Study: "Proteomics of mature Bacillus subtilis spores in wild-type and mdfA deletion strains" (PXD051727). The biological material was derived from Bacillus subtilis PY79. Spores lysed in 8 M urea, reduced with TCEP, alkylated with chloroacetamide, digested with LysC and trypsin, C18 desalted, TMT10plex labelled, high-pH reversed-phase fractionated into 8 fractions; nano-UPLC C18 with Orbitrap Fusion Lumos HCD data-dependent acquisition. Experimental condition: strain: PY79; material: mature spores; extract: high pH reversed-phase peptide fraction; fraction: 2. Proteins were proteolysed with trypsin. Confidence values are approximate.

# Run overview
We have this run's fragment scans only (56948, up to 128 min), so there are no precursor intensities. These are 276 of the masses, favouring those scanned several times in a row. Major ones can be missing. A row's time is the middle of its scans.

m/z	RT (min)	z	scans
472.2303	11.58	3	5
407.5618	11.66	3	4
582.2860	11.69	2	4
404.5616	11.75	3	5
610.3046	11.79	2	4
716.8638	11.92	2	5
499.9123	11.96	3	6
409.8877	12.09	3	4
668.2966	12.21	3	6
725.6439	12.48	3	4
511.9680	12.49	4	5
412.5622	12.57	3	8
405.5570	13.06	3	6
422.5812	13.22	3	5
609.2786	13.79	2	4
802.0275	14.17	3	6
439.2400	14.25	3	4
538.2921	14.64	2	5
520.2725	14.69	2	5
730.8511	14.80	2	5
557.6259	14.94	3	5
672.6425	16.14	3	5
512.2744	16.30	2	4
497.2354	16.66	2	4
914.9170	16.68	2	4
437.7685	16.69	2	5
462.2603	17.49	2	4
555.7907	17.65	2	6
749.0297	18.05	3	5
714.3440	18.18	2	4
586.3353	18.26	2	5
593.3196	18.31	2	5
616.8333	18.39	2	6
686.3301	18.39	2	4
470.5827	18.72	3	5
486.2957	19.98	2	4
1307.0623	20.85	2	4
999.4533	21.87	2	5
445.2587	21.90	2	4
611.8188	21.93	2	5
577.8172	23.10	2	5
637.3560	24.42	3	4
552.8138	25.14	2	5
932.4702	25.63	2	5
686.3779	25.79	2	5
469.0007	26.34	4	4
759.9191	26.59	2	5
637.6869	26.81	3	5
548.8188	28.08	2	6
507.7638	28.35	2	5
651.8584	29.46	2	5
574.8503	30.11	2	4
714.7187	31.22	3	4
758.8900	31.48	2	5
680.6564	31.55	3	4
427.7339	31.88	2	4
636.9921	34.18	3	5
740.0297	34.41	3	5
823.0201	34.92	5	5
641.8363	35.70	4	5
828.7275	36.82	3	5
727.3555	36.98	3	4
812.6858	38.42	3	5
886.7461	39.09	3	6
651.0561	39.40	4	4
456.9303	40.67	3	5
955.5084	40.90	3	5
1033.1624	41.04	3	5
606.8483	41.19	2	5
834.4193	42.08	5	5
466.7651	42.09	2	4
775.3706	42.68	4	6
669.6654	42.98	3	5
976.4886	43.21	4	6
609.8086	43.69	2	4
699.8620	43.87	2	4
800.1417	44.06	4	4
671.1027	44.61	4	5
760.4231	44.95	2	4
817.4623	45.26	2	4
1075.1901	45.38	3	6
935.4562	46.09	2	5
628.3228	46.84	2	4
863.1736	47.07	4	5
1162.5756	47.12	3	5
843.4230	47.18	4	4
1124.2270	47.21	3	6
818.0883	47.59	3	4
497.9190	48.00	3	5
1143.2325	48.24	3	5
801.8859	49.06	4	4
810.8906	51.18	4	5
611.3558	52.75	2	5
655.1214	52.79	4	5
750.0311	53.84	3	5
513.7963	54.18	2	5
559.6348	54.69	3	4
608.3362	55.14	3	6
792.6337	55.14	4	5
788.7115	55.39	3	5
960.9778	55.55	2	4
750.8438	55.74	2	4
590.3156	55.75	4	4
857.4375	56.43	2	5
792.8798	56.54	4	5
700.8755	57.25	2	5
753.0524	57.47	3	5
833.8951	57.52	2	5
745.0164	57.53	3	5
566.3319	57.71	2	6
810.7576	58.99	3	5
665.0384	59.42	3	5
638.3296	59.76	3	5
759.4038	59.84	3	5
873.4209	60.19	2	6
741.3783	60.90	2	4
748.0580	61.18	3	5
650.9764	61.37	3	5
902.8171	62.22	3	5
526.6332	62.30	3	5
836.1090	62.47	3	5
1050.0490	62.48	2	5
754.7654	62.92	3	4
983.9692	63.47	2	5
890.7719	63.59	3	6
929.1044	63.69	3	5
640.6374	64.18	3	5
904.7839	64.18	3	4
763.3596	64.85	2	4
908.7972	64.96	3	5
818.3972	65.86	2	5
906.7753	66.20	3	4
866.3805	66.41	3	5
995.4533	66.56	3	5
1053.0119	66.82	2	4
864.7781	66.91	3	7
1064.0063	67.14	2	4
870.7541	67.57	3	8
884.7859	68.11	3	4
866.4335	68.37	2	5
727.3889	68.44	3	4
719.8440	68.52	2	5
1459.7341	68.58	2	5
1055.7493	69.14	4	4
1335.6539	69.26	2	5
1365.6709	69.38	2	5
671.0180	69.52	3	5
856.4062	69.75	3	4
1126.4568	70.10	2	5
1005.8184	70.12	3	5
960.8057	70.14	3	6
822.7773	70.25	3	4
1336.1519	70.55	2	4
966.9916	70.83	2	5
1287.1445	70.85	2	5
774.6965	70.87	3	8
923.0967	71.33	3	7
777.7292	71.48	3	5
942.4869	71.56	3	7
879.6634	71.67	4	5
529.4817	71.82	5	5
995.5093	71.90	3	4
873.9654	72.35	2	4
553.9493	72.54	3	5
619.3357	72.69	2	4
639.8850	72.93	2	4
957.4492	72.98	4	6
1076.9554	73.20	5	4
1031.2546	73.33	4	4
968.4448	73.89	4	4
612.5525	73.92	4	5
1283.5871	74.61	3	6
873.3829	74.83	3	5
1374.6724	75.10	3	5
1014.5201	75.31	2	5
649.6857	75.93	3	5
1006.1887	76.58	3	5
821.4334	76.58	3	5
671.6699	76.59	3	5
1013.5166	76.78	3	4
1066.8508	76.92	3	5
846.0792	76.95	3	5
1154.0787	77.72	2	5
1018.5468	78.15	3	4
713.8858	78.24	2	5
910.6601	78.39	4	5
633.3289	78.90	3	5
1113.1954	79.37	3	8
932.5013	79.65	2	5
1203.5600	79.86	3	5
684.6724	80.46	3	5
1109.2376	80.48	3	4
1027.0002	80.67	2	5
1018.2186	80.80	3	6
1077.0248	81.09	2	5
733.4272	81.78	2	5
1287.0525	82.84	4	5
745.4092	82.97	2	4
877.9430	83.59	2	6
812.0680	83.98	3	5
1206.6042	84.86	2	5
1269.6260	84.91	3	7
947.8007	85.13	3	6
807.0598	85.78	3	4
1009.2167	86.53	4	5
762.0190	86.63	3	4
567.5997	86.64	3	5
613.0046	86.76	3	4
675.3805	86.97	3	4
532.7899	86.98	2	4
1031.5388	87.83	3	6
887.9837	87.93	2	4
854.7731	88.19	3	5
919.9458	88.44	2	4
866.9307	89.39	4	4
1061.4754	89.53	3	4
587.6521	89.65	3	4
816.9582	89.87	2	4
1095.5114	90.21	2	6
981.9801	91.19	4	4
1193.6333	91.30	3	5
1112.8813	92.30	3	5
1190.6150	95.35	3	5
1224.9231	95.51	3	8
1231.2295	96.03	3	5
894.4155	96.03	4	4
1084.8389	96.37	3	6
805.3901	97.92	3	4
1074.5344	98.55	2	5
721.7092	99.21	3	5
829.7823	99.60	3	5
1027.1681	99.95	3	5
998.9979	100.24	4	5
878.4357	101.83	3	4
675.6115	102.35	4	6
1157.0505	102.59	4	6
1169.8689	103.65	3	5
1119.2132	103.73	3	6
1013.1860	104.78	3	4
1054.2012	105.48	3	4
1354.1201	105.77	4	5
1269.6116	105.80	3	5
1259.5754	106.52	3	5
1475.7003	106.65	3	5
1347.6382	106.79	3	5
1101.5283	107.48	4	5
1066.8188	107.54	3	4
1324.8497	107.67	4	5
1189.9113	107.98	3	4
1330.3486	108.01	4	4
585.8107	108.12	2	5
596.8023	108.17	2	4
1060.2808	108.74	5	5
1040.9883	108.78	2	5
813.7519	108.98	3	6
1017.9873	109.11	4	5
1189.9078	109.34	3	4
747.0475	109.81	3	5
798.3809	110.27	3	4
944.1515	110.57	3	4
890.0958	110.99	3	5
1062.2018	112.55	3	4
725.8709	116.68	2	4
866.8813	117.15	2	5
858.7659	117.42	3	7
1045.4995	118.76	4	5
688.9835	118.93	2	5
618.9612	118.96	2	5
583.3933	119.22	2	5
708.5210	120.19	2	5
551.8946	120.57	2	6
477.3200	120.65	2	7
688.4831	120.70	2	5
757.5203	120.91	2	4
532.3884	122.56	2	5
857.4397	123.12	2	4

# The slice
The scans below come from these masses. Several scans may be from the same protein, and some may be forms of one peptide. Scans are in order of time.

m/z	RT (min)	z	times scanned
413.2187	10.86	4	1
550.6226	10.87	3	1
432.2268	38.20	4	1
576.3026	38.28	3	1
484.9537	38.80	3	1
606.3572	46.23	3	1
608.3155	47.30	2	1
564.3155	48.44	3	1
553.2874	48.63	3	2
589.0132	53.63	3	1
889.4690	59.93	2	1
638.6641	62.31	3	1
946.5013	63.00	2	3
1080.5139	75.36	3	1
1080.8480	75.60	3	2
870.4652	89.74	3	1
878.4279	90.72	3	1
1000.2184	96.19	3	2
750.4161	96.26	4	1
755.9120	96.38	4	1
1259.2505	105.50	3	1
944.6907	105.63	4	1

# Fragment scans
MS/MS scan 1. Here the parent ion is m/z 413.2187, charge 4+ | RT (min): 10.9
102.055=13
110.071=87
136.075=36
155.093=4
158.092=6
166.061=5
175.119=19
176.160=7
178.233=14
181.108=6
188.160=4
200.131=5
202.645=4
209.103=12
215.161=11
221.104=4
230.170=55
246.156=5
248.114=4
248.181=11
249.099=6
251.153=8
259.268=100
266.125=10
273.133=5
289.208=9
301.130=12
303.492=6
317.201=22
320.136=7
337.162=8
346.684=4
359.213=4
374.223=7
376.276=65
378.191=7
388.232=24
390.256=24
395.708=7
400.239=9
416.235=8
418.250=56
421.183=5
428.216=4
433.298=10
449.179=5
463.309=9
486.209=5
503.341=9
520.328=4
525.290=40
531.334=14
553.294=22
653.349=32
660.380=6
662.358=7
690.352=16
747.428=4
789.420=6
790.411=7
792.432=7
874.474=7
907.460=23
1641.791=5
Peptide candidates:
#1 [+229.1629]-STLEEAHQHAAAR, 0.99
Ion assignments: imm(H) = 110.071 | b2 = 418.250 | tag ion = 230.170 | y5 = 525.290 | y6 = 653.349 | a2 = 390.256 | y4 = 388.232 | b1 = 317.201 | y1 = 175.119 | b3 = 531.334 | imm(E) = 102.055 | a3 = 503.341 | b2-H2O = 400.239 | a1 = 289.208 | internal-AHQ = 337.162 | y7^2+ = 395.708 | y7 = 790.411 | b4 = 660.380 | b5 = 789.420 | y1-NH3 = 158.092 | y2 = 246.156

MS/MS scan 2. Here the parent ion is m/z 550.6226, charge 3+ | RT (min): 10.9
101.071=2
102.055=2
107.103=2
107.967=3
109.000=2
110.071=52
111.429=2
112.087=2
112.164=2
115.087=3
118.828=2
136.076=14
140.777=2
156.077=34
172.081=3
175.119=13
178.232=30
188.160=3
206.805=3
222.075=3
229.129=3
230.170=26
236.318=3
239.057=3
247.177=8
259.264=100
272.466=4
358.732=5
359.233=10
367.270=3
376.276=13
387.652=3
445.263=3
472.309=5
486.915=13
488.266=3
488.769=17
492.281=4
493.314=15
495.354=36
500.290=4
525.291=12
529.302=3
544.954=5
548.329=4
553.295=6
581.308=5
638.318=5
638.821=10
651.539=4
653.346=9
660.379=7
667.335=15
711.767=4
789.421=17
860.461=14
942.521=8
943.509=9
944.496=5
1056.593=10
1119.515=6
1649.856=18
Same neutral mass as scan 1, in a different charge state and at about the same time. Shared peaks include scan 1's b4, b5, y1, y5 and y6.
Peptide candidates:
#1 [+229.1629]-STLEEAHQHAAAR, 0.99
Ion assignments: imm(H) = 110.071 | tag ion = 230.170 | precursor = 1649.856 | b5 = 789.421 | b10^2+ = 667.335 | b6 = 860.461 | y1 = 175.119 | y5 = 525.291 | y6 = 653.346 | b4 = 660.379 | y10 = 1119.515 | precursor-NH3^3+ = 544.954 | y2-NH3 = 229.129 | imm(E) = 102.055 | imm(R-NH3) = 112.087 | imm(Q) = 101.071

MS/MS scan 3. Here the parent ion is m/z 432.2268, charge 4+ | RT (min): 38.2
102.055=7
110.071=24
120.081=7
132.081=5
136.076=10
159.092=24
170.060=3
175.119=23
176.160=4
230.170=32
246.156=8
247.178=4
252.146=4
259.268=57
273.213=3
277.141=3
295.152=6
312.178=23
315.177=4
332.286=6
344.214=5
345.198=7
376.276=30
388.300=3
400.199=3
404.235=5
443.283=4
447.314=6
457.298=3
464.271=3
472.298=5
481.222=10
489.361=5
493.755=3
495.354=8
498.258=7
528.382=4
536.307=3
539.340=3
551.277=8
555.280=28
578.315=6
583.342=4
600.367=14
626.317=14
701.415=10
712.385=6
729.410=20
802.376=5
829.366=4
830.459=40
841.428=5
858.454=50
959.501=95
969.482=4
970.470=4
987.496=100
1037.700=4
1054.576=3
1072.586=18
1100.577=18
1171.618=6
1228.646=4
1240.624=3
Peptide candidates:
#1 [+229.1629]-VRDEEELAGWHR, 0.99
Ion assignments: b6 = 987.496 | a6 = 959.501 | b5 = 858.454 | a5 = 830.459 | tag ion = 230.170 | y4 = 555.280 | imm(W) = 159.092 | imm(H) = 110.071 | y1 = 175.119 | y2 = 312.178 | b4 = 729.410 | a7 = 1072.586 | b7 = 1100.577 | b3 = 600.367 | y5 = 626.317 | a4 = 701.415 | y3 = 498.258 | imm(E) = 102.055 | b8 = 1171.618 | y2-NH3 = 295.152 | b4-NH3 = 712.385 | b5-NH3 = 841.428 | b3-NH3 = 583.342 | b9 = 1228.646 | b6-NH3 = 970.470 | b6-H2O = 969.482

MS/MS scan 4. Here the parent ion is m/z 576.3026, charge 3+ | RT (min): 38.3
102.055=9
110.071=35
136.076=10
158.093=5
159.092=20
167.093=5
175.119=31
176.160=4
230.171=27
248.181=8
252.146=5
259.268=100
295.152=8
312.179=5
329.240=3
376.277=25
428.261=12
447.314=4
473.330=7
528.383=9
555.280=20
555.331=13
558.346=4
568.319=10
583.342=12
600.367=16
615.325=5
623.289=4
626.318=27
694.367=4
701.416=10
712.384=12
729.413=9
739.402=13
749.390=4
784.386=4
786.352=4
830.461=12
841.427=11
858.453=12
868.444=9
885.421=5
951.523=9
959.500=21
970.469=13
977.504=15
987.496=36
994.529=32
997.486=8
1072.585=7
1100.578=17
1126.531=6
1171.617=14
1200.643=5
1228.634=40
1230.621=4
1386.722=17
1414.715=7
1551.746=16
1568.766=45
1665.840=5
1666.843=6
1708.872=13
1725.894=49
Peptide candidates:
#1 [+229.1629]-VRDEEELAGWHR selected as M+1, 0.99
Ion assignments: precursor = 1725.894 | b9 = 1228.634 | b6 = 987.496 | imm(H) = 110.071 | y1 = 175.119 | y5 = 626.318 | tag ion = 230.171 | a6 = 959.500 | imm(W) = 159.092 | y4 = 555.280 | b7 = 1100.578 | a10 = 1386.722 | b3 = 600.367 | b8 = 1171.617 | y6 = 739.402 | b6-NH3 = 970.469 | a5 = 830.461 | b4-NH3 = 712.384 | b5 = 858.453 | b3-NH3 = 583.342 | b5-NH3 = 841.427 | a4 = 701.416 | b4 = 729.413 | y7 = 868.444 | imm(E) = 102.055 | y8 = 997.486 | y2-NH3 = 295.152 | b10 = 1414.715 | a7 = 1072.585 | y9 = 1126.531 | y1-NH3 = 158.093 | y2 = 312.179 | a9 = 1200.643 | b1 = 329.240

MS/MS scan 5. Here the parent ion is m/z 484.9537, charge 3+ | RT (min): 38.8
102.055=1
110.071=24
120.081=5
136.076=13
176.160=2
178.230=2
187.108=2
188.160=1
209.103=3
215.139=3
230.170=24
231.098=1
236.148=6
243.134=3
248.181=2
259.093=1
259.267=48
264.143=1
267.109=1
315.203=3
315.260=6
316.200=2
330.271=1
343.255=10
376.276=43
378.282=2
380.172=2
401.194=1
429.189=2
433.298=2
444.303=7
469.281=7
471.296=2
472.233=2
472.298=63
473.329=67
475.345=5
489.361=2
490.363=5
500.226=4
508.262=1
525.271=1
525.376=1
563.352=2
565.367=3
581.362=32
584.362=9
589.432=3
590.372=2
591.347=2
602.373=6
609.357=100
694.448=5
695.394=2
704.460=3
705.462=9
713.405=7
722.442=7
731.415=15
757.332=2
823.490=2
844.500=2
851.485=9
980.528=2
Peptide candidates:
#1 [+229.1629]-IEHIEEPK[+229.1629], 0.99
Ion assignments: b3 = 609.357 | y2 = 473.329 | b2 = 472.298 | y1 = 376.276 | a3 = 581.362 | tag ion = 230.170 | imm(H) = 110.071 | y4 = 731.415 | b1 = 343.255 | y3-H2O = 584.362 | b5 = 851.485 | a2 = 444.303 | y4-H2O = 713.405 | b4 = 722.442 | y3 = 602.373 | a1 = 315.260 | a4 = 694.448 | internal-IE-CO = 215.139 | internal-IE = 243.134 | b6 = 980.528 | y5 = 844.500 | a5 = 823.490 | b3-H2O = 591.347 | imm(E) = 102.055 | internal-EE-CO = 231.098 | internal-EE = 259.093 | internal-EH = 267.109

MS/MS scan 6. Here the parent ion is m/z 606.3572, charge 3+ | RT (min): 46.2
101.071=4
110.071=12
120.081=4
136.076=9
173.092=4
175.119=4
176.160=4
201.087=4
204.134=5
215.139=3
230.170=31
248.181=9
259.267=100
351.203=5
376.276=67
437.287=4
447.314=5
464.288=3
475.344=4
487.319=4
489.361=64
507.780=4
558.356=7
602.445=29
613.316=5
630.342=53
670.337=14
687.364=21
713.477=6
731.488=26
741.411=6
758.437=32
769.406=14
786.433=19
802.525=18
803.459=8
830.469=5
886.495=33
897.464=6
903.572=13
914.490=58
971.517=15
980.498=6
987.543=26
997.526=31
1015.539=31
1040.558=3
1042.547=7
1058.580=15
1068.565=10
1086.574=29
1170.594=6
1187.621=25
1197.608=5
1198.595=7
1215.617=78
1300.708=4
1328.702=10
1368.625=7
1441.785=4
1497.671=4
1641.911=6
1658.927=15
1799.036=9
Peptide candidates:
#1 [+229.1629]-REDGVQTAEILK[+229.1629], 0.99
Ion assignments: b9 = 1215.617 | y1 = 376.276 | y2 = 489.361 | b6 = 914.490 | b3 = 630.342 | a6 = 886.495 | a5 = 758.437 | b7 = 1015.539 | tag ion = 230.170 | b7-H2O = 997.526 | y3 = 602.445 | b8 = 1086.574 | a7 = 987.543 | y4 = 731.488 | a9 = 1187.621 | b4 = 687.364 | b5 = 786.433 | y5 = 802.525 | a8 = 1058.580 | b5-NH3 = 769.406 | b4-NH3 = 670.337 | y6 = 903.572 | b10 = 1328.702 | b8-H2O = 1068.565 | b9-NH3 = 1198.595 | b6-NH3 = 897.464 | y4-H2O = 713.477 | b3-NH3 = 613.316 | b9-H2O = 1197.608 | imm(Q) = 101.071 | a2 = 487.319 | a10 = 1300.708 | internal-AE = 201.087 | b11 = 1441.785 | internal-TA = 173.092

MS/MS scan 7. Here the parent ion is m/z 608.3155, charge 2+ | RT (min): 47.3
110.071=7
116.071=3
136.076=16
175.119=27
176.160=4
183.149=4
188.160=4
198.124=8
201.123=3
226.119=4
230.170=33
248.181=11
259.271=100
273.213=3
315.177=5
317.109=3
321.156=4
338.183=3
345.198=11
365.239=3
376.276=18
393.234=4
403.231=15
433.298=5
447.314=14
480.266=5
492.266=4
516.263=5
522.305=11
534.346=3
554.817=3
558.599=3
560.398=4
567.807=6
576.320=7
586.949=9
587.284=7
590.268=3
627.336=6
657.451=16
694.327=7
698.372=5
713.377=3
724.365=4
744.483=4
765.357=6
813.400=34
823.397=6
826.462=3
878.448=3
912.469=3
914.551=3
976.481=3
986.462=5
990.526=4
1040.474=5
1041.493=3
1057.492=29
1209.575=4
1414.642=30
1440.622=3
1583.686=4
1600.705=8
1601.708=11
Peptide candidates:
#1 [+229.1629]-YSFADVER, 0.99
Ion assignments: b5 = 813.400 | tag ion = 230.170 | y1 = 175.119 | imm(Y) = 136.076 | y3 = 403.231 | b3 = 627.336 | y7 = 823.397 | b4 = 698.372 | b2 = 480.266 | b1 = 393.234 | b6 = 912.469 | a1 = 365.239

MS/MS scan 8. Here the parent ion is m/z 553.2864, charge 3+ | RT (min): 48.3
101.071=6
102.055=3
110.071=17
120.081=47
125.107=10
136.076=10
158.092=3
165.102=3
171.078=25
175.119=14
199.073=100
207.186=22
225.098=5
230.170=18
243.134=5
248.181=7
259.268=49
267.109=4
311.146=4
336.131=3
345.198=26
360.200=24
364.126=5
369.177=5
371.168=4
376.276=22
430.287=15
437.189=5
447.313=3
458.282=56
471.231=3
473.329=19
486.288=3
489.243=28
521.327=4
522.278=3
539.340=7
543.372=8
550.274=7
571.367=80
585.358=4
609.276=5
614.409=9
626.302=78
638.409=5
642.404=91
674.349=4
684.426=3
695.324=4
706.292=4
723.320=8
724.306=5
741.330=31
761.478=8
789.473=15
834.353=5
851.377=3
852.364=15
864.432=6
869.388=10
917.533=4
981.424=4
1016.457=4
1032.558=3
Peptide candidates:
#1 [+229.1629]-DILAFQDHEGQR, 0.99
Ion assignments: b4 = 642.404 | b3 = 571.367 | y5 = 626.302 | b2 = 458.282 | imm(F) = 120.081 | y6 = 741.330 | y4 = 489.243 | b1 = 345.198 | y3 = 360.200 | tag ion = 230.170 | imm(H) = 110.071 | y7-NH3 = 852.364 | a2 = 430.287 | b5 = 789.473 | y1 = 175.119 | y7 = 869.388 | a4 = 614.409 | a3 = 543.372 | a5 = 761.478 | y6-H2O = 723.320 | imm(Q) = 101.071 | y6-NH3 = 724.306 | y5-NH3 = 609.276 | internal-HE = 267.109 | b6 = 917.533 | y8 = 1016.457 | y6^2+ = 371.168 | b7 = 1032.558 | y4-H2O = 471.231 | imm(E) = 102.055 | y7-H2O = 851.377 | y1-NH3 = 158.092

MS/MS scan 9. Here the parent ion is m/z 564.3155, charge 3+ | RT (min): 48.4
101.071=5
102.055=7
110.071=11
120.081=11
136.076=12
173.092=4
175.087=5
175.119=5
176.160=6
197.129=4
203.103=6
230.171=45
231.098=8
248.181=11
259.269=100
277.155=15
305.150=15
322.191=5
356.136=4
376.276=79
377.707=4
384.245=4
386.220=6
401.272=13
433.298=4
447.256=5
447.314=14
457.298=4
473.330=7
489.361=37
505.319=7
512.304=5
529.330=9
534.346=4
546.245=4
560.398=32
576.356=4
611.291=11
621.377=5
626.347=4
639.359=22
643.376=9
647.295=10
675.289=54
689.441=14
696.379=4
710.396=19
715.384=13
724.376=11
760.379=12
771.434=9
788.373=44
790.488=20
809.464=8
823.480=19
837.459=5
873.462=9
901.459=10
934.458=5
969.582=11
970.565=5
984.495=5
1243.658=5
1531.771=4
Peptide candidates:
#1 M[+15.9949]NRQELITEALK[+229.1629], 0.99
Ion assignments: y1 = 376.276 | b5 = 675.289 | tag ion = 230.171 | b6 = 788.373 | y2 = 489.361 | y3 = 560.398 | y5 = 790.488 | y4 = 689.441 | a6 = 760.379 | b5-CH4SO = 611.291 | b6-CH4SO = 724.376 | b7 = 901.459 | a5 = 647.295 | a7 = 873.462 | imm(E) = 102.055 | b7-CH4SO = 837.459 | b8-H2O = 984.495 | imm(Q) = 101.071 | b4 = 546.245

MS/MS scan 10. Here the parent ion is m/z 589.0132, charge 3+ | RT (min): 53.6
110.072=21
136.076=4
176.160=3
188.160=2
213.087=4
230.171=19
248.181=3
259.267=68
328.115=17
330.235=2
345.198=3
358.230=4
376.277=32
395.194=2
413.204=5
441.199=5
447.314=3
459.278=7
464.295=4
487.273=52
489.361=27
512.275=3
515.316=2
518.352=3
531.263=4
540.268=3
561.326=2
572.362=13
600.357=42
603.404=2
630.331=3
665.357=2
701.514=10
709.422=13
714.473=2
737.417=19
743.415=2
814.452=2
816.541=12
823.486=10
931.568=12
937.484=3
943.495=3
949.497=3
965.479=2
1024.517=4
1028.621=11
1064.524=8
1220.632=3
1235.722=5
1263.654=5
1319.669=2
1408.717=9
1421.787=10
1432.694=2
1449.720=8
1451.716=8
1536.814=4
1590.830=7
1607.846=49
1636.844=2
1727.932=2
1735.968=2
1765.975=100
Peptide candidates:
#1 [+229.1629]-GAEIHPN[+0.9840]DIVIK[+229.1629], 0.99
Ion assignments: b3 = 487.273 | b4 = 600.357 | y1 = 376.277 | y2 = 489.361 | imm(H) = 110.072 | tag ion = 230.171 | b5 = 737.417 | internal-PN[+0.9840]D = 328.115 | a5 = 709.422 | a4 = 572.362 | y6 = 931.568 | y5 = 816.541 | y7 = 1028.621 | y4 = 701.514 | b8 = 1064.524 | a3 = 459.278 | internal-PN[+0.9840]DI = 441.199 | b2 = 358.230 | b7 = 949.497 | b10-NH3^2+ = 630.331 | internal-PN[+0.9840]DIV = 540.268 | a2 = 330.235

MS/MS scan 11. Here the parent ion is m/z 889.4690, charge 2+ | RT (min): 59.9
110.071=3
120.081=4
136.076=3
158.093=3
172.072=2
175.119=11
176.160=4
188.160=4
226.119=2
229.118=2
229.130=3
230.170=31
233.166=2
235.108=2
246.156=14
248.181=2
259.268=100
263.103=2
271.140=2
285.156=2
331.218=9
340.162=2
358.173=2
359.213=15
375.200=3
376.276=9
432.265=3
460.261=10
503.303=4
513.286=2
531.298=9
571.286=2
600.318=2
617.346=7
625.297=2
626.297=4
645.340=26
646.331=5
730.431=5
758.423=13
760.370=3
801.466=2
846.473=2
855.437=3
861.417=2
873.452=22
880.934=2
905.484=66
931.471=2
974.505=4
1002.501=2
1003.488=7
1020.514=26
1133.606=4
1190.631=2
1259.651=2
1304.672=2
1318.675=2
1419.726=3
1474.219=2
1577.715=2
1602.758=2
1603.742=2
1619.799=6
Peptide candidates:
#1 [+229.1629]-ETANIN[+0.9840]FIGNVEAR, 0.95
Ion assignments: y8 = 905.484 | tag ion = 230.170 | b4 = 645.340 | b7 = 1020.514 | b6 = 873.452 | b1 = 359.213 | y2 = 246.156 | b5 = 758.423 | y1 = 175.119 | b2 = 460.261 | a1 = 331.218 | b3 = 531.298 | b7-NH3 = 1003.488 | a4 = 617.346 | a5 = 730.431 | b8 = 1133.606 | imm(F) = 120.081 | a3 = 503.303 | y13 = 1419.726 | b6-H2O = 855.437 | a2 = 432.265 | y2-NH3 = 229.130 | y3 = 375.200 | y1-NH3 = 158.093 | y5-NH3 = 571.286 | b3-H2O = 513.286 | b10 = 1304.672 | internal-N[+0.9840]F-CO = 235.108 | internal-IGN = 285.156 | b9 = 1190.631 | y12 = 1318.675 | internal-IN[+0.9840] = 229.118 | internal-GNV = 271.140 | y3-NH3 = 358.173 | internal-N[+0.9840]F = 263.103 | internal-GN = 172.072

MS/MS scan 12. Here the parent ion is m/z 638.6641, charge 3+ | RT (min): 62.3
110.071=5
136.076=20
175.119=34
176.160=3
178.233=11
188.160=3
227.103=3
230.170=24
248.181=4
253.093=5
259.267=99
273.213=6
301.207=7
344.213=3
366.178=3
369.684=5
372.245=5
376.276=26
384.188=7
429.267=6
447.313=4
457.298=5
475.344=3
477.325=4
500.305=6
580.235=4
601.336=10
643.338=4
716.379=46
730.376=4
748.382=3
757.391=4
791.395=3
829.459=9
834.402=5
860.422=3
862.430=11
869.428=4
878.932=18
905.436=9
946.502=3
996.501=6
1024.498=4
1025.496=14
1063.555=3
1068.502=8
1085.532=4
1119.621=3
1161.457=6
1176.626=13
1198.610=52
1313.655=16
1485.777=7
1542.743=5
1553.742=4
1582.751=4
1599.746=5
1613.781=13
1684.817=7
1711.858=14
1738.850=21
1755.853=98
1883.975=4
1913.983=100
Peptide candidates: not identified

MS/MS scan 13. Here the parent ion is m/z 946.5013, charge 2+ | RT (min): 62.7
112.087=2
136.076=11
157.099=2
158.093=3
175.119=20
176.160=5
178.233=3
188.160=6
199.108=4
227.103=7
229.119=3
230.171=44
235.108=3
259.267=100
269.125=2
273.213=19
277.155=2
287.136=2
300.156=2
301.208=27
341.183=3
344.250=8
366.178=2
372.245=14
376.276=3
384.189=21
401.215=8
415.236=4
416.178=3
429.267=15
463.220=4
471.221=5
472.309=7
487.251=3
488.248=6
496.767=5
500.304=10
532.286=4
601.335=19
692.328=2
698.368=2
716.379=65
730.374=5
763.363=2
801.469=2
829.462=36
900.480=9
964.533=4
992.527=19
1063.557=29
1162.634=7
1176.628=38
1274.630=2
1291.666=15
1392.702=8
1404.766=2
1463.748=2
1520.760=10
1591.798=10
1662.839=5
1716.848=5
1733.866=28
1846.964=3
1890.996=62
Peptide candidates:
#1 [+229.1629]-AAGATDIYAVELSPER, 0.99
Ion assignments: b6 = 716.379 | tag ion = 230.171 | y10 = 1176.628 | b7 = 829.462 | b9 = 1063.557 | b1 = 301.208 | y3-NH3 = 384.189 | y1 = 175.119 | a1 = 273.213 | b8 = 992.527 | y5 = 601.335 | b11 = 1291.666 | b3 = 429.267 | b2 = 372.245 | imm(Y) = 136.076 | b4 = 500.304 | y15 = 1591.798 | y14 = 1520.760 | y8 = 900.480 | y3 = 401.215 | y12 = 1392.702 | a2 = 344.250 | b10 = 1162.634 | a4 = 472.309 | internal-PE = 227.103 | y4 = 488.248 | y6 = 730.374 | y4-NH3 = 471.221 | internal-PE-CO = 199.108 | a8 = 964.533 | internal-DIYA = 463.220 | internal-DI = 229.119 | internal-YA = 235.108 | y1-NH3 = 158.093 | y13 = 1463.748 | y2-NH3 = 287.136 | a7 = 801.469 | internal-AVE = 300.156 | b6-H2O = 698.368 | imm(R-NH3) = 112.087 | b12 = 1404.766 | internal-IY = 277.155 | y11-NH3 = 1274.630

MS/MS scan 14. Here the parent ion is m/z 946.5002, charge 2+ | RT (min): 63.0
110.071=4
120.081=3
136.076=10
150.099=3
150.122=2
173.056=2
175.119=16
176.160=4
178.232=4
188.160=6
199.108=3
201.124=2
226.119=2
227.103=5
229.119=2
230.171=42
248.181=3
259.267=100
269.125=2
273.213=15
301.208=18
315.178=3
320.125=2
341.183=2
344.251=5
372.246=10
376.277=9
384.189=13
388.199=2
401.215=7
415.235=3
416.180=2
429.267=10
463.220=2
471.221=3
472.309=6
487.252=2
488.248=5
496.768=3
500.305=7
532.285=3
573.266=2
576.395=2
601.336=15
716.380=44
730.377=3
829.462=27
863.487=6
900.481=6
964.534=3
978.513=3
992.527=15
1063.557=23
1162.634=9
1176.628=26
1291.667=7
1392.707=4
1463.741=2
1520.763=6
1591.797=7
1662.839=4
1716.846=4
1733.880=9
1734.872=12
The same precursor as scan 13 and at about the same time. The peaks in common include scan 13's y5, y6, y8, y10, y12, y13, y14 and y15.
Peptide candidates:
#1 [+229.1629]-AAGATDIYAVELSPER, 0.99
Ion assignments: b6 = 716.380 | tag ion = 230.171 | b7 = 829.462 | y10 = 1176.628 | b9 = 1063.557 | b1 = 301.208 | y1 = 175.119 | y5 = 601.336 | b8 = 992.527 | a1 = 273.213 | y3-NH3 = 384.189 | b3 = 429.267 | imm(Y) = 136.076 | b2 = 372.246 | b10 = 1162.634 | b4 = 500.305 | b11 = 1291.667 | y15 = 1591.797 | y3 = 401.215 | y14 = 1520.763 | y8 = 900.481 | a4 = 472.309 | a2 = 344.251 | internal-PE = 227.103 | y4 = 488.248 | y12 = 1392.707 | internal-PE-CO = 199.108 | y6 = 730.377 | y4-NH3 = 471.221 | a8 = 964.534 | y13 = 1463.741 | internal-DIYA = 463.220 | internal-DI = 229.119 | internal-LS = 201.124

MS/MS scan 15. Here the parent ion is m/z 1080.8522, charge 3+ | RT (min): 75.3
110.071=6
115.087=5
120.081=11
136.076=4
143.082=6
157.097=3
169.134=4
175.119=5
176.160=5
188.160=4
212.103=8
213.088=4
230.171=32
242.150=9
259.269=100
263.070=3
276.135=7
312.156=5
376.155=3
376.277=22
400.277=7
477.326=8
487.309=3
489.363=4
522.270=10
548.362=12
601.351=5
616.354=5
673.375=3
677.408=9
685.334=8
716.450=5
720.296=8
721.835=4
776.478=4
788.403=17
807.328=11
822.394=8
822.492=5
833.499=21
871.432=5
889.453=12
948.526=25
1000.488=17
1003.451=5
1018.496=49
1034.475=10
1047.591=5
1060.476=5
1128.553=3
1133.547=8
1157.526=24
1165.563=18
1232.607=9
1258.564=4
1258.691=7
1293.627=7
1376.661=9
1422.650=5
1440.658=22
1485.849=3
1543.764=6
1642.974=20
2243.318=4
Peptide candidates:
#1 [+229.1629]-AVSEGDTEFQM[+15.9949]LAVAADTPGPVSPC[+57.0215]GAC[+57.0215]R selected as M+2, 0.90
Ion assignments: b8 = 1018.496 | tag ion = 230.171 | y11 = 1157.526 | b11 = 1440.658 | b9 = 1165.563 | b8-H2O = 1000.488 | b6 = 788.403 | b7 = 889.453 | y7 = 807.328 | imm(F) = 120.081 | b11-CH4SO = 1376.661 | internal-AVA = 242.150 | y6 = 720.296 | b10 = 1293.627 | b2 = 400.277 | b11-H2O = 1422.650 | b4 = 616.354 | y9 = 1003.451 | y10 = 1060.476 | y1 = 175.119 | y12 = 1258.564 | b5 = 673.375 | b3 = 487.309

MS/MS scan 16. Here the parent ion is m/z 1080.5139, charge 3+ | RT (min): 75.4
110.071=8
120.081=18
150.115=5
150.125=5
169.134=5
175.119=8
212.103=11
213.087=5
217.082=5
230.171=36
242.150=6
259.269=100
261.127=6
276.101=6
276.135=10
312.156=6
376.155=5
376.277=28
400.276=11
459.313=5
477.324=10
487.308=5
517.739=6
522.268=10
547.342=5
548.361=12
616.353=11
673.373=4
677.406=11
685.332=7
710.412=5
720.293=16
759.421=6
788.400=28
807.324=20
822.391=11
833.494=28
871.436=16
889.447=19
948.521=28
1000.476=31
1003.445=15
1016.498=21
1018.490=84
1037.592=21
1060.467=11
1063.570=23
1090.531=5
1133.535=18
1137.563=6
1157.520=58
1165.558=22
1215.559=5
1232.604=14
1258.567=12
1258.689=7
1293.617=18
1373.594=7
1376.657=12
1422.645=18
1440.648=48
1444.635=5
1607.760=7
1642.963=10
Peptide candidates:
#1 [+229.1629]-AVSEGDTEFQM[+15.9949]LAVAADTPGPVSPC[+57.0215]GAC[+57.0215]R selected as M+1, 0.99
Ion assignments: b8 = 1018.490 | y11 = 1157.520 | b11 = 1440.648 | tag ion = 230.171 | b8-H2O = 1000.476 | b6 = 788.400 | b9 = 1165.558 | y7 = 807.324 | b7 = 889.447 | b10 = 1293.617 | b11-H2O = 1422.645 | imm(F) = 120.081 | b7-H2O = 871.436 | y6 = 720.293 | y9 = 1003.445 | b11-CH4SO = 1376.657 | y12 = 1258.567 | b4 = 616.353 | b2 = 400.276 | y10 = 1060.467 | internal-FQ = 276.135 | y1 = 175.119 | b13-NH3 = 1607.760 | y13 = 1373.594 | internal-M[+15.9949]L = 261.127 | a9 = 1137.563 | internal-AVA = 242.150 | internal-QM[+15.9949] = 276.101 | b3 = 487.308 | a3 = 459.313 | y14 = 1444.635 | internal-SE = 217.082 | b5 = 673.373

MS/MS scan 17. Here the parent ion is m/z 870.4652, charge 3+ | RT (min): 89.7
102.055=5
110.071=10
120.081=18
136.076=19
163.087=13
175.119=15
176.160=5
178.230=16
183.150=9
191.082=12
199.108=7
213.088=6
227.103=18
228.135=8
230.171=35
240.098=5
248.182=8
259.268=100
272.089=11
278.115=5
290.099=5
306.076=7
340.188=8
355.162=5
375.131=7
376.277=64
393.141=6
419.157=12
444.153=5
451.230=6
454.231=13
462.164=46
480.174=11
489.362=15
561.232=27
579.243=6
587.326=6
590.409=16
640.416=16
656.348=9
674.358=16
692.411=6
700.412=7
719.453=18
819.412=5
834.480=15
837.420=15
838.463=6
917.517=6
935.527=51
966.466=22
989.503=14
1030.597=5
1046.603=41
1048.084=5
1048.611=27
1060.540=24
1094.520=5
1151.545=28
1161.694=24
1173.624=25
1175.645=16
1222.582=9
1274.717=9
Peptide candidates:
#1 [+229.1629]-DELSYEQGALVEPSAVALYAVR, 0.99
Ion assignments: y10 = 1046.603 | tag ion = 230.171 | b8 = 1151.545 | b6 = 966.466 | imm(Y) = 136.076 | y11 = 1175.645 | b4 = 674.358 | b5 = 837.420 | y1 = 175.119 | b4-H2O = 656.348 | y12 = 1274.717 | b9 = 1222.582 | y6 = 692.411 | b3 = 587.326 | b7 = 1094.520 | imm(E) = 102.055 | b5-H2O = 819.412

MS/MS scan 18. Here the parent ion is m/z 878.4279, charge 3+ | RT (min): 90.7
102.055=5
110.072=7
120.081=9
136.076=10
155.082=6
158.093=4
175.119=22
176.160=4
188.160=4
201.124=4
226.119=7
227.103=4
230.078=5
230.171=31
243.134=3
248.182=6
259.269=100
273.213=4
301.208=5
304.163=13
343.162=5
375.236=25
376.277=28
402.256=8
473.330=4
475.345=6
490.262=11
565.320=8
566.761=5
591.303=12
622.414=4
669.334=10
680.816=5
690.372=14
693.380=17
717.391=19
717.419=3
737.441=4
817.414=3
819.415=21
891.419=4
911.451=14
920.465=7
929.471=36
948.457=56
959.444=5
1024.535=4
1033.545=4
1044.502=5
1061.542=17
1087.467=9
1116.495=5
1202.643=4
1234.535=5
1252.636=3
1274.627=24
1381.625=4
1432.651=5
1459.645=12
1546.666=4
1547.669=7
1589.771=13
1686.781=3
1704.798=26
Peptide candidates:
#1 [+229.1629]-EMTVEELLPGAFSSEDLHDER, 0.99
Ion assignments: b6 = 948.457 | tag ion = 230.171 | y1 = 175.119 | b5 = 819.415 | b7 = 1061.542 | b4 = 690.372 | y2 = 304.163 | y13 = 1459.645 | b3 = 591.303 | y5 = 669.334 | imm(F) = 120.081 | y9 = 1087.467 | internal-PGA = 226.119 | a6 = 920.465 | imm(H) = 110.072 | imm(E) = 102.055 | y10 = 1234.535 | a7 = 1033.545 | y1-NH3 = 158.093

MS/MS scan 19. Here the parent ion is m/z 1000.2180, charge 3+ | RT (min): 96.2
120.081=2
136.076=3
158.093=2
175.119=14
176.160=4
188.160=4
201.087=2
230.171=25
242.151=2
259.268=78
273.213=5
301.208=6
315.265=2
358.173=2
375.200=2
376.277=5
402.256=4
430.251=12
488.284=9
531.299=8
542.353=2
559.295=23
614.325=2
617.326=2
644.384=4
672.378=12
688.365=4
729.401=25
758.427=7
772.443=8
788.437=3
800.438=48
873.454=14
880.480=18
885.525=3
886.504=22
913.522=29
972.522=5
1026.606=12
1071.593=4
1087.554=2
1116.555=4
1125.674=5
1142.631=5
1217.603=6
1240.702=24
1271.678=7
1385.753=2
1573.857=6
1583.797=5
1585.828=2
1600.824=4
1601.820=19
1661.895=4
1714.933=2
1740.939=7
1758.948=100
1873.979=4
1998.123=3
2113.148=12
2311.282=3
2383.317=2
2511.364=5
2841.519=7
Peptide candidates:
#1 [+229.1629]-AEELGAIIVDPSK[+229.1629]TDDVVAEIAER, 0.99
Ion assignments: y14 = 1758.948 | b6 = 800.438 | b7 = 913.522 | tag ion = 230.171 | b5 = 729.401 | b10 = 1240.702 | b3 = 559.295 | y8 = 886.504 | internal-PSK[+229.1629]TDD = 873.454 | y1 = 175.119 | b4 = 672.378 | b16 = 2113.148 | b8 = 1026.606 | b2 = 430.251 | y4 = 488.284 | a3 = 531.299 | a6 = 772.443 | y14-H2O = 1740.939 | internal-PSK[+229.1629]TD = 758.427 | b1 = 301.208 | y11 = 1217.603 | a1 = 273.213 | b9 = 1125.674 | b20 = 2511.364 | y6 = 688.365 | a2 = 402.256 | y10 = 1116.555 | a4 = 644.384 | y13 = 1661.895 | y15 = 1873.979 | a7 = 885.525 | b18 = 2311.282 | b15 = 1998.123 | internal-AE = 201.087 | internal-LGA = 242.151 | y3 = 375.200 | internal-PSK[+229.1629] = 542.353 | y3-NH3 = 358.173 | y1-NH3 = 158.093 | y5 = 617.326

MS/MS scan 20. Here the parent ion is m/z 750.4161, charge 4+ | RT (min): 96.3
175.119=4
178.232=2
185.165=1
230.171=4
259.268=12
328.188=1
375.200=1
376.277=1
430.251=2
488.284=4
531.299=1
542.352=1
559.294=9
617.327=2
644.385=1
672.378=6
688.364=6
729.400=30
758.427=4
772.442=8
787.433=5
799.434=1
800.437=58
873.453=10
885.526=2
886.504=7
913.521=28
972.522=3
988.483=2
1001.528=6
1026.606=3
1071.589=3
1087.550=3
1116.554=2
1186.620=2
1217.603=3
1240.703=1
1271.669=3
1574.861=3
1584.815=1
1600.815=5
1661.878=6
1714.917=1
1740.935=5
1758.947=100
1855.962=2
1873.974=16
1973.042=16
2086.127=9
The same neutral mass as scan 19, at another charge and at about the same time. Recurring here: that scan's y4, y5, y6, y8, y10, y11, y14 and y15.
Peptide candidates:
#1 [+229.1629]-AEELGAIIVDPSK[+229.1629]TDDVVAEIAER, 0.99
Ion assignments: y14 = 1758.947 | b6 = 800.437 | b5 = 729.400 | b7 = 913.521 | y16 = 1973.042 | y15 = 1873.974 | internal-PSK[+229.1629]TDD = 873.453 | y17 = 2086.127 | b3 = 559.294 | a6 = 772.442 | y8 = 886.504 | y6 = 688.364 | y9 = 1001.528 | b4 = 672.378 | y7 = 787.433 | y14-H2O = 1740.935 | y1 = 175.119 | y4 = 488.284 | tag ion = 230.171 | internal-PSK[+229.1629]TD = 758.427 | y11 = 1217.603 | b8 = 1026.606 | y12 = 1574.861 | y10 = 1116.554 | b2 = 430.251 | y15-H2O = 1855.962 | y5 = 617.327 | a7 = 885.526 | internal-PSK[+229.1629] = 542.352 | y3 = 375.200 | a3 = 531.299 | b10 = 1240.703 | a4 = 644.385 | internal-IVD = 328.188

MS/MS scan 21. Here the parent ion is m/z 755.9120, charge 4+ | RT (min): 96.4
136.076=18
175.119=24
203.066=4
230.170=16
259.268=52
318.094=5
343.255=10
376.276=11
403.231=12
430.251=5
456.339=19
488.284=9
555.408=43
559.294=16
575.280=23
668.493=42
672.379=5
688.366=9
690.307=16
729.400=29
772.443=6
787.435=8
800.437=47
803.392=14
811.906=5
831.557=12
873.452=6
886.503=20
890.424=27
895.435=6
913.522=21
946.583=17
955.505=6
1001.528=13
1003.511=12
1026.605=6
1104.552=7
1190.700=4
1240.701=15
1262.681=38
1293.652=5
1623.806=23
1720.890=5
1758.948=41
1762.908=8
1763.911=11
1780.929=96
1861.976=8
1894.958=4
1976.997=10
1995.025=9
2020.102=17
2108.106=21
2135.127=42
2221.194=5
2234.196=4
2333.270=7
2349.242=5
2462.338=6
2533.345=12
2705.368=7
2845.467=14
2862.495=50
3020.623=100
Relative to scan 20, this peptide measures about 21.98 Da heavier. The peaks in common include that scan's b8, y1, y4, y6, y7, y8, y9 and y14. Shifted by that mass: scan 20's b10 to 1262.681, y16 to 1995.025, y17 to 2108.106.
Peptide candidates:
#1 [+229.1629]-AEELGAIIVDPSK[+229.1629]TDDVVAEIAER + a sodium ion in place of a proton (+21.982 Da) (site open), 0.90
Ion assignments: precursor = 3020.623 | b6 = 800.437 | b16 = 2135.127 | y14 = 1758.948 | b10 = 1262.681 | b5 = 729.400 | y1 = 175.119 | y17 = 2108.106 | b7 = 913.522 | y8 = 886.503 | b15 = 2020.102 | b3 = 559.294 | tag ion = 230.170 | y9 = 1001.528 | b20 = 2533.345 | y16 = 1995.025 | y6 = 688.366 | y4 = 488.284 | y7 = 787.435 | b18 = 2333.270 | internal-PSK[+229.1629]TDD = 873.452 | y21 = 2462.338 | a6 = 772.443 | b8 = 1026.605 | y20 = 2349.242 | b2 = 430.251 | b4 = 672.379 | y18 = 2221.194 | b17 = 2234.196

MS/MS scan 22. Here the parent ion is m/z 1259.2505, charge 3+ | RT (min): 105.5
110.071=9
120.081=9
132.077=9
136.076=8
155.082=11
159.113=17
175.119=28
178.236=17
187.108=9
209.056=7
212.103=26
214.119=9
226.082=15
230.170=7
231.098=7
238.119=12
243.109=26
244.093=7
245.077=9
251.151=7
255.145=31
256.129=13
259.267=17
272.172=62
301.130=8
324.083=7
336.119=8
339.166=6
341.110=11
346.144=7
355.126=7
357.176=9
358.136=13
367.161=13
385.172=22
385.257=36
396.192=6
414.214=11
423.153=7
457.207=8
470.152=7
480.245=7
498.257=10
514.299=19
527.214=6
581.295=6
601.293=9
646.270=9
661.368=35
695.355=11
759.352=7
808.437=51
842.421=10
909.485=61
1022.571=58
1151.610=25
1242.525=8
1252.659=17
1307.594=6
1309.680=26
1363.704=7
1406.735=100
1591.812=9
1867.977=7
Peptide candidates:
#1 [+229.1629]-NQDEPTM[+15.9949]YHLFYGDEVANPGTELTFFEIPR, 0.85
Ion assignments: y12 = 1406.735 | y2 = 272.172 | y7 = 909.485 | y8 = 1022.571 | y6 = 808.437 | y3 = 385.257 | y5 = 661.368 | y2-NH3 = 255.145 | y1 = 175.119 | internal-NP = 212.103 | y11 = 1309.680 | y9 = 1151.610 | internal-PGTE = 385.172 | y4 = 514.299 | y10 = 1252.659 | internal-PGT = 256.129 | internal-PGT-H2O = 238.119 | y12-NH3^2+ = 695.355 | internal-YHL = 414.214 | internal-PG = 155.082 | internal-PGTEL = 498.257 | imm(F) = 120.081 | y14 = 1591.812 | imm(H) = 110.071 | internal-PTM[+15.9949]YH = 646.270 | internal-DE = 245.077 | internal-YGD = 336.119 | imm(Y) = 136.076 | internal-YH = 301.130 | internal-HL = 251.151 | internal-QD = 244.093 | internal-PTM[+15.9949] = 346.144 | tag ion = 230.170 | internal-TE = 231.098 | internal-PTM[+15.9949]YHL = 759.352 | internal-TFF = 396.192

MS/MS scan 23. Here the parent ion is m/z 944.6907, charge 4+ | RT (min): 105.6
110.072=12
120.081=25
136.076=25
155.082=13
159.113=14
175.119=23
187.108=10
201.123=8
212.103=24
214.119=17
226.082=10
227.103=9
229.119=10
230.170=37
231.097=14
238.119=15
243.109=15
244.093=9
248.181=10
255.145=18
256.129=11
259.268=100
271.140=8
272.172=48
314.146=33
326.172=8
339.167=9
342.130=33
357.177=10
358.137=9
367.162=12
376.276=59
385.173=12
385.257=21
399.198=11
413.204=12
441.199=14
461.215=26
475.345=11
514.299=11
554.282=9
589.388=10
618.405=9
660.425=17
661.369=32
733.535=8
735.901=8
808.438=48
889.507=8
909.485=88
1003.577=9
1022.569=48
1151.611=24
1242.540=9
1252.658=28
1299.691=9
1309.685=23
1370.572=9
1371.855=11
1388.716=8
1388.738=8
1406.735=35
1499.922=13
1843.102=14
Same neutral mass as scan 22, in a different charge state and at about the same time. Recurring here: that scan's y5, y6, y7, y8, y9, y10, y11 and y12.
Peptide candidates:
#1 [+229.1629]-NQDEPTM[+15.9949]YHLFYGDEVANPGTELTFFEIPR, 0.90
Ion assignments: y7 = 909.485 | y2 = 272.172 | y8 = 1022.569 | y6 = 808.438 | tag ion = 230.170 | y12 = 1406.735 | internal-DEP = 342.130 | y5 = 661.369 | y10 = 1252.658 | imm(F) = 120.081 | imm(Y) = 136.076 | internal-NP = 212.103 | y9 = 1151.611 | y1 = 175.119 | y11 = 1309.685 | y3 = 385.257 | y2-NH3 = 255.145 | internal-PGT-H2O = 238.119 | internal-TE = 231.097 | internal-PG = 155.082 | internal-PGTE = 385.173 | imm(H) = 110.072 | internal-PGT = 256.129 | y4 = 514.299 | internal-EV = 229.119 | internal-QD = 244.093 | internal-EP = 227.103 | internal-EV-CO = 201.123 | y12-H2O = 1388.716

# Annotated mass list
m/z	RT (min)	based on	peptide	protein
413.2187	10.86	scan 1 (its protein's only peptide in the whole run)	[+229.1629]-STLEEAHQHAAAR	Competence protein (A0A162UV71) (rests on one peptide)
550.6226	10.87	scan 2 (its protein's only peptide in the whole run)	[+229.1629]-STLEEAHQHAAAR	Competence protein (A0A162UV71) (rests on one peptide)
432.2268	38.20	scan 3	[+229.1629]-VRDEEELAGWHR	mhqA
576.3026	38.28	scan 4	[+229.1629]-VRDEEELAGWHR selected as M+1	mhqA
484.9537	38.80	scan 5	[+229.1629]-IEHIEEPK[+229.1629]	bdhA
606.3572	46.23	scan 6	[+229.1629]-REDGVQTAEILK[+229.1629]	tnrA
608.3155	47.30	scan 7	[+229.1629]-YSFADVER	tnrA
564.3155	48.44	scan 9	M[+15.9949]NRQELITEALK[+229.1629]	cdd
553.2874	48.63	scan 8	[+229.1629]-DILAFQDHEGQR	mhqA
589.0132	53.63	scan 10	[+229.1629]-GAEIHPN[+0.9840]DIVIK[+229.1629]	bdhA
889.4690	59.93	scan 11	[+229.1629]-ETANIN[+0.9840]FIGNVEAR	plsX
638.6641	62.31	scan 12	unassigned	-
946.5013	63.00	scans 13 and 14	[+229.1629]-AAGATDIYAVELSPER	bdhA
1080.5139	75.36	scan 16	[+229.1629]-AVSEGDTEFQM[+15.9949]LAVAADTPGPVSPC[+57.0215]GAC[+57.0215]R selected as M+1	cdd
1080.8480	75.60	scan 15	[+229.1629]-AVSEGDTEFQM[+15.9949]LAVAADTPGPVSPC[+57.0215]GAC[+57.0215]R selected as M+2	cdd
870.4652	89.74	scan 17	[+229.1629]-DELSYEQGALVEPSAVALYAVR	bdhA
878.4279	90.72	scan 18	[+229.1629]-EMTVEELLPGAFSSEDLHDER	cdd
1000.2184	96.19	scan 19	[+229.1629]-AEELGAIIVDPSK[+229.1629]TDDVVAEIAER	bdhA
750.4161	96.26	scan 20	[+229.1629]-AEELGAIIVDPSK[+229.1629]TDDVVAEIAER	bdhA
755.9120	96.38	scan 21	[+229.1629]-AEELGAIIVDPSK[+229.1629]TDDVVAEIAER + a sodium ion in place of a proton (+21.982 Da) (site open)	bdhA
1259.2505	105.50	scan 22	[+229.1629]-NQDEPTM[+15.9949]YHLFYGDEVANPGTELTFFEIPR	mhqA
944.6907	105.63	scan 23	[+229.1629]-NQDEPTM[+15.9949]YHLFYGDEVANPGTELTFFEIPR	mhqA

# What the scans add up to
- Scans 3, 4, 8, 22 and 23: 3 peptides of Putative ring-cleaving dioxygenase MhqA (mhqA, O34689). These scans cover residues 37-66, 114-125 and 231-242 of its 316 residues.
- Scans 5, 10, 13, 14, 17, 19, 20 and 21: 5 peptides of (R,R)-butanediol dehydrogenase (bdhA, O34788). These scans cover residues 14-21, 141-162, 190-205, 209-232 and 272-283 of its 346 residues.
- Scans 6 and 7: 2 peptides of HTH-type transcriptional regulator TnrA (tnrA, Q45666). These scans cover residues 51-58 and 66-77 of its 110 residues.
- Scans 9, 15, 16 and 18: 3 peptides of Cytidine deaminase (cdd, P19079). These scans cover residues 1-12, 62-90 and 114-134 of its 136 residues.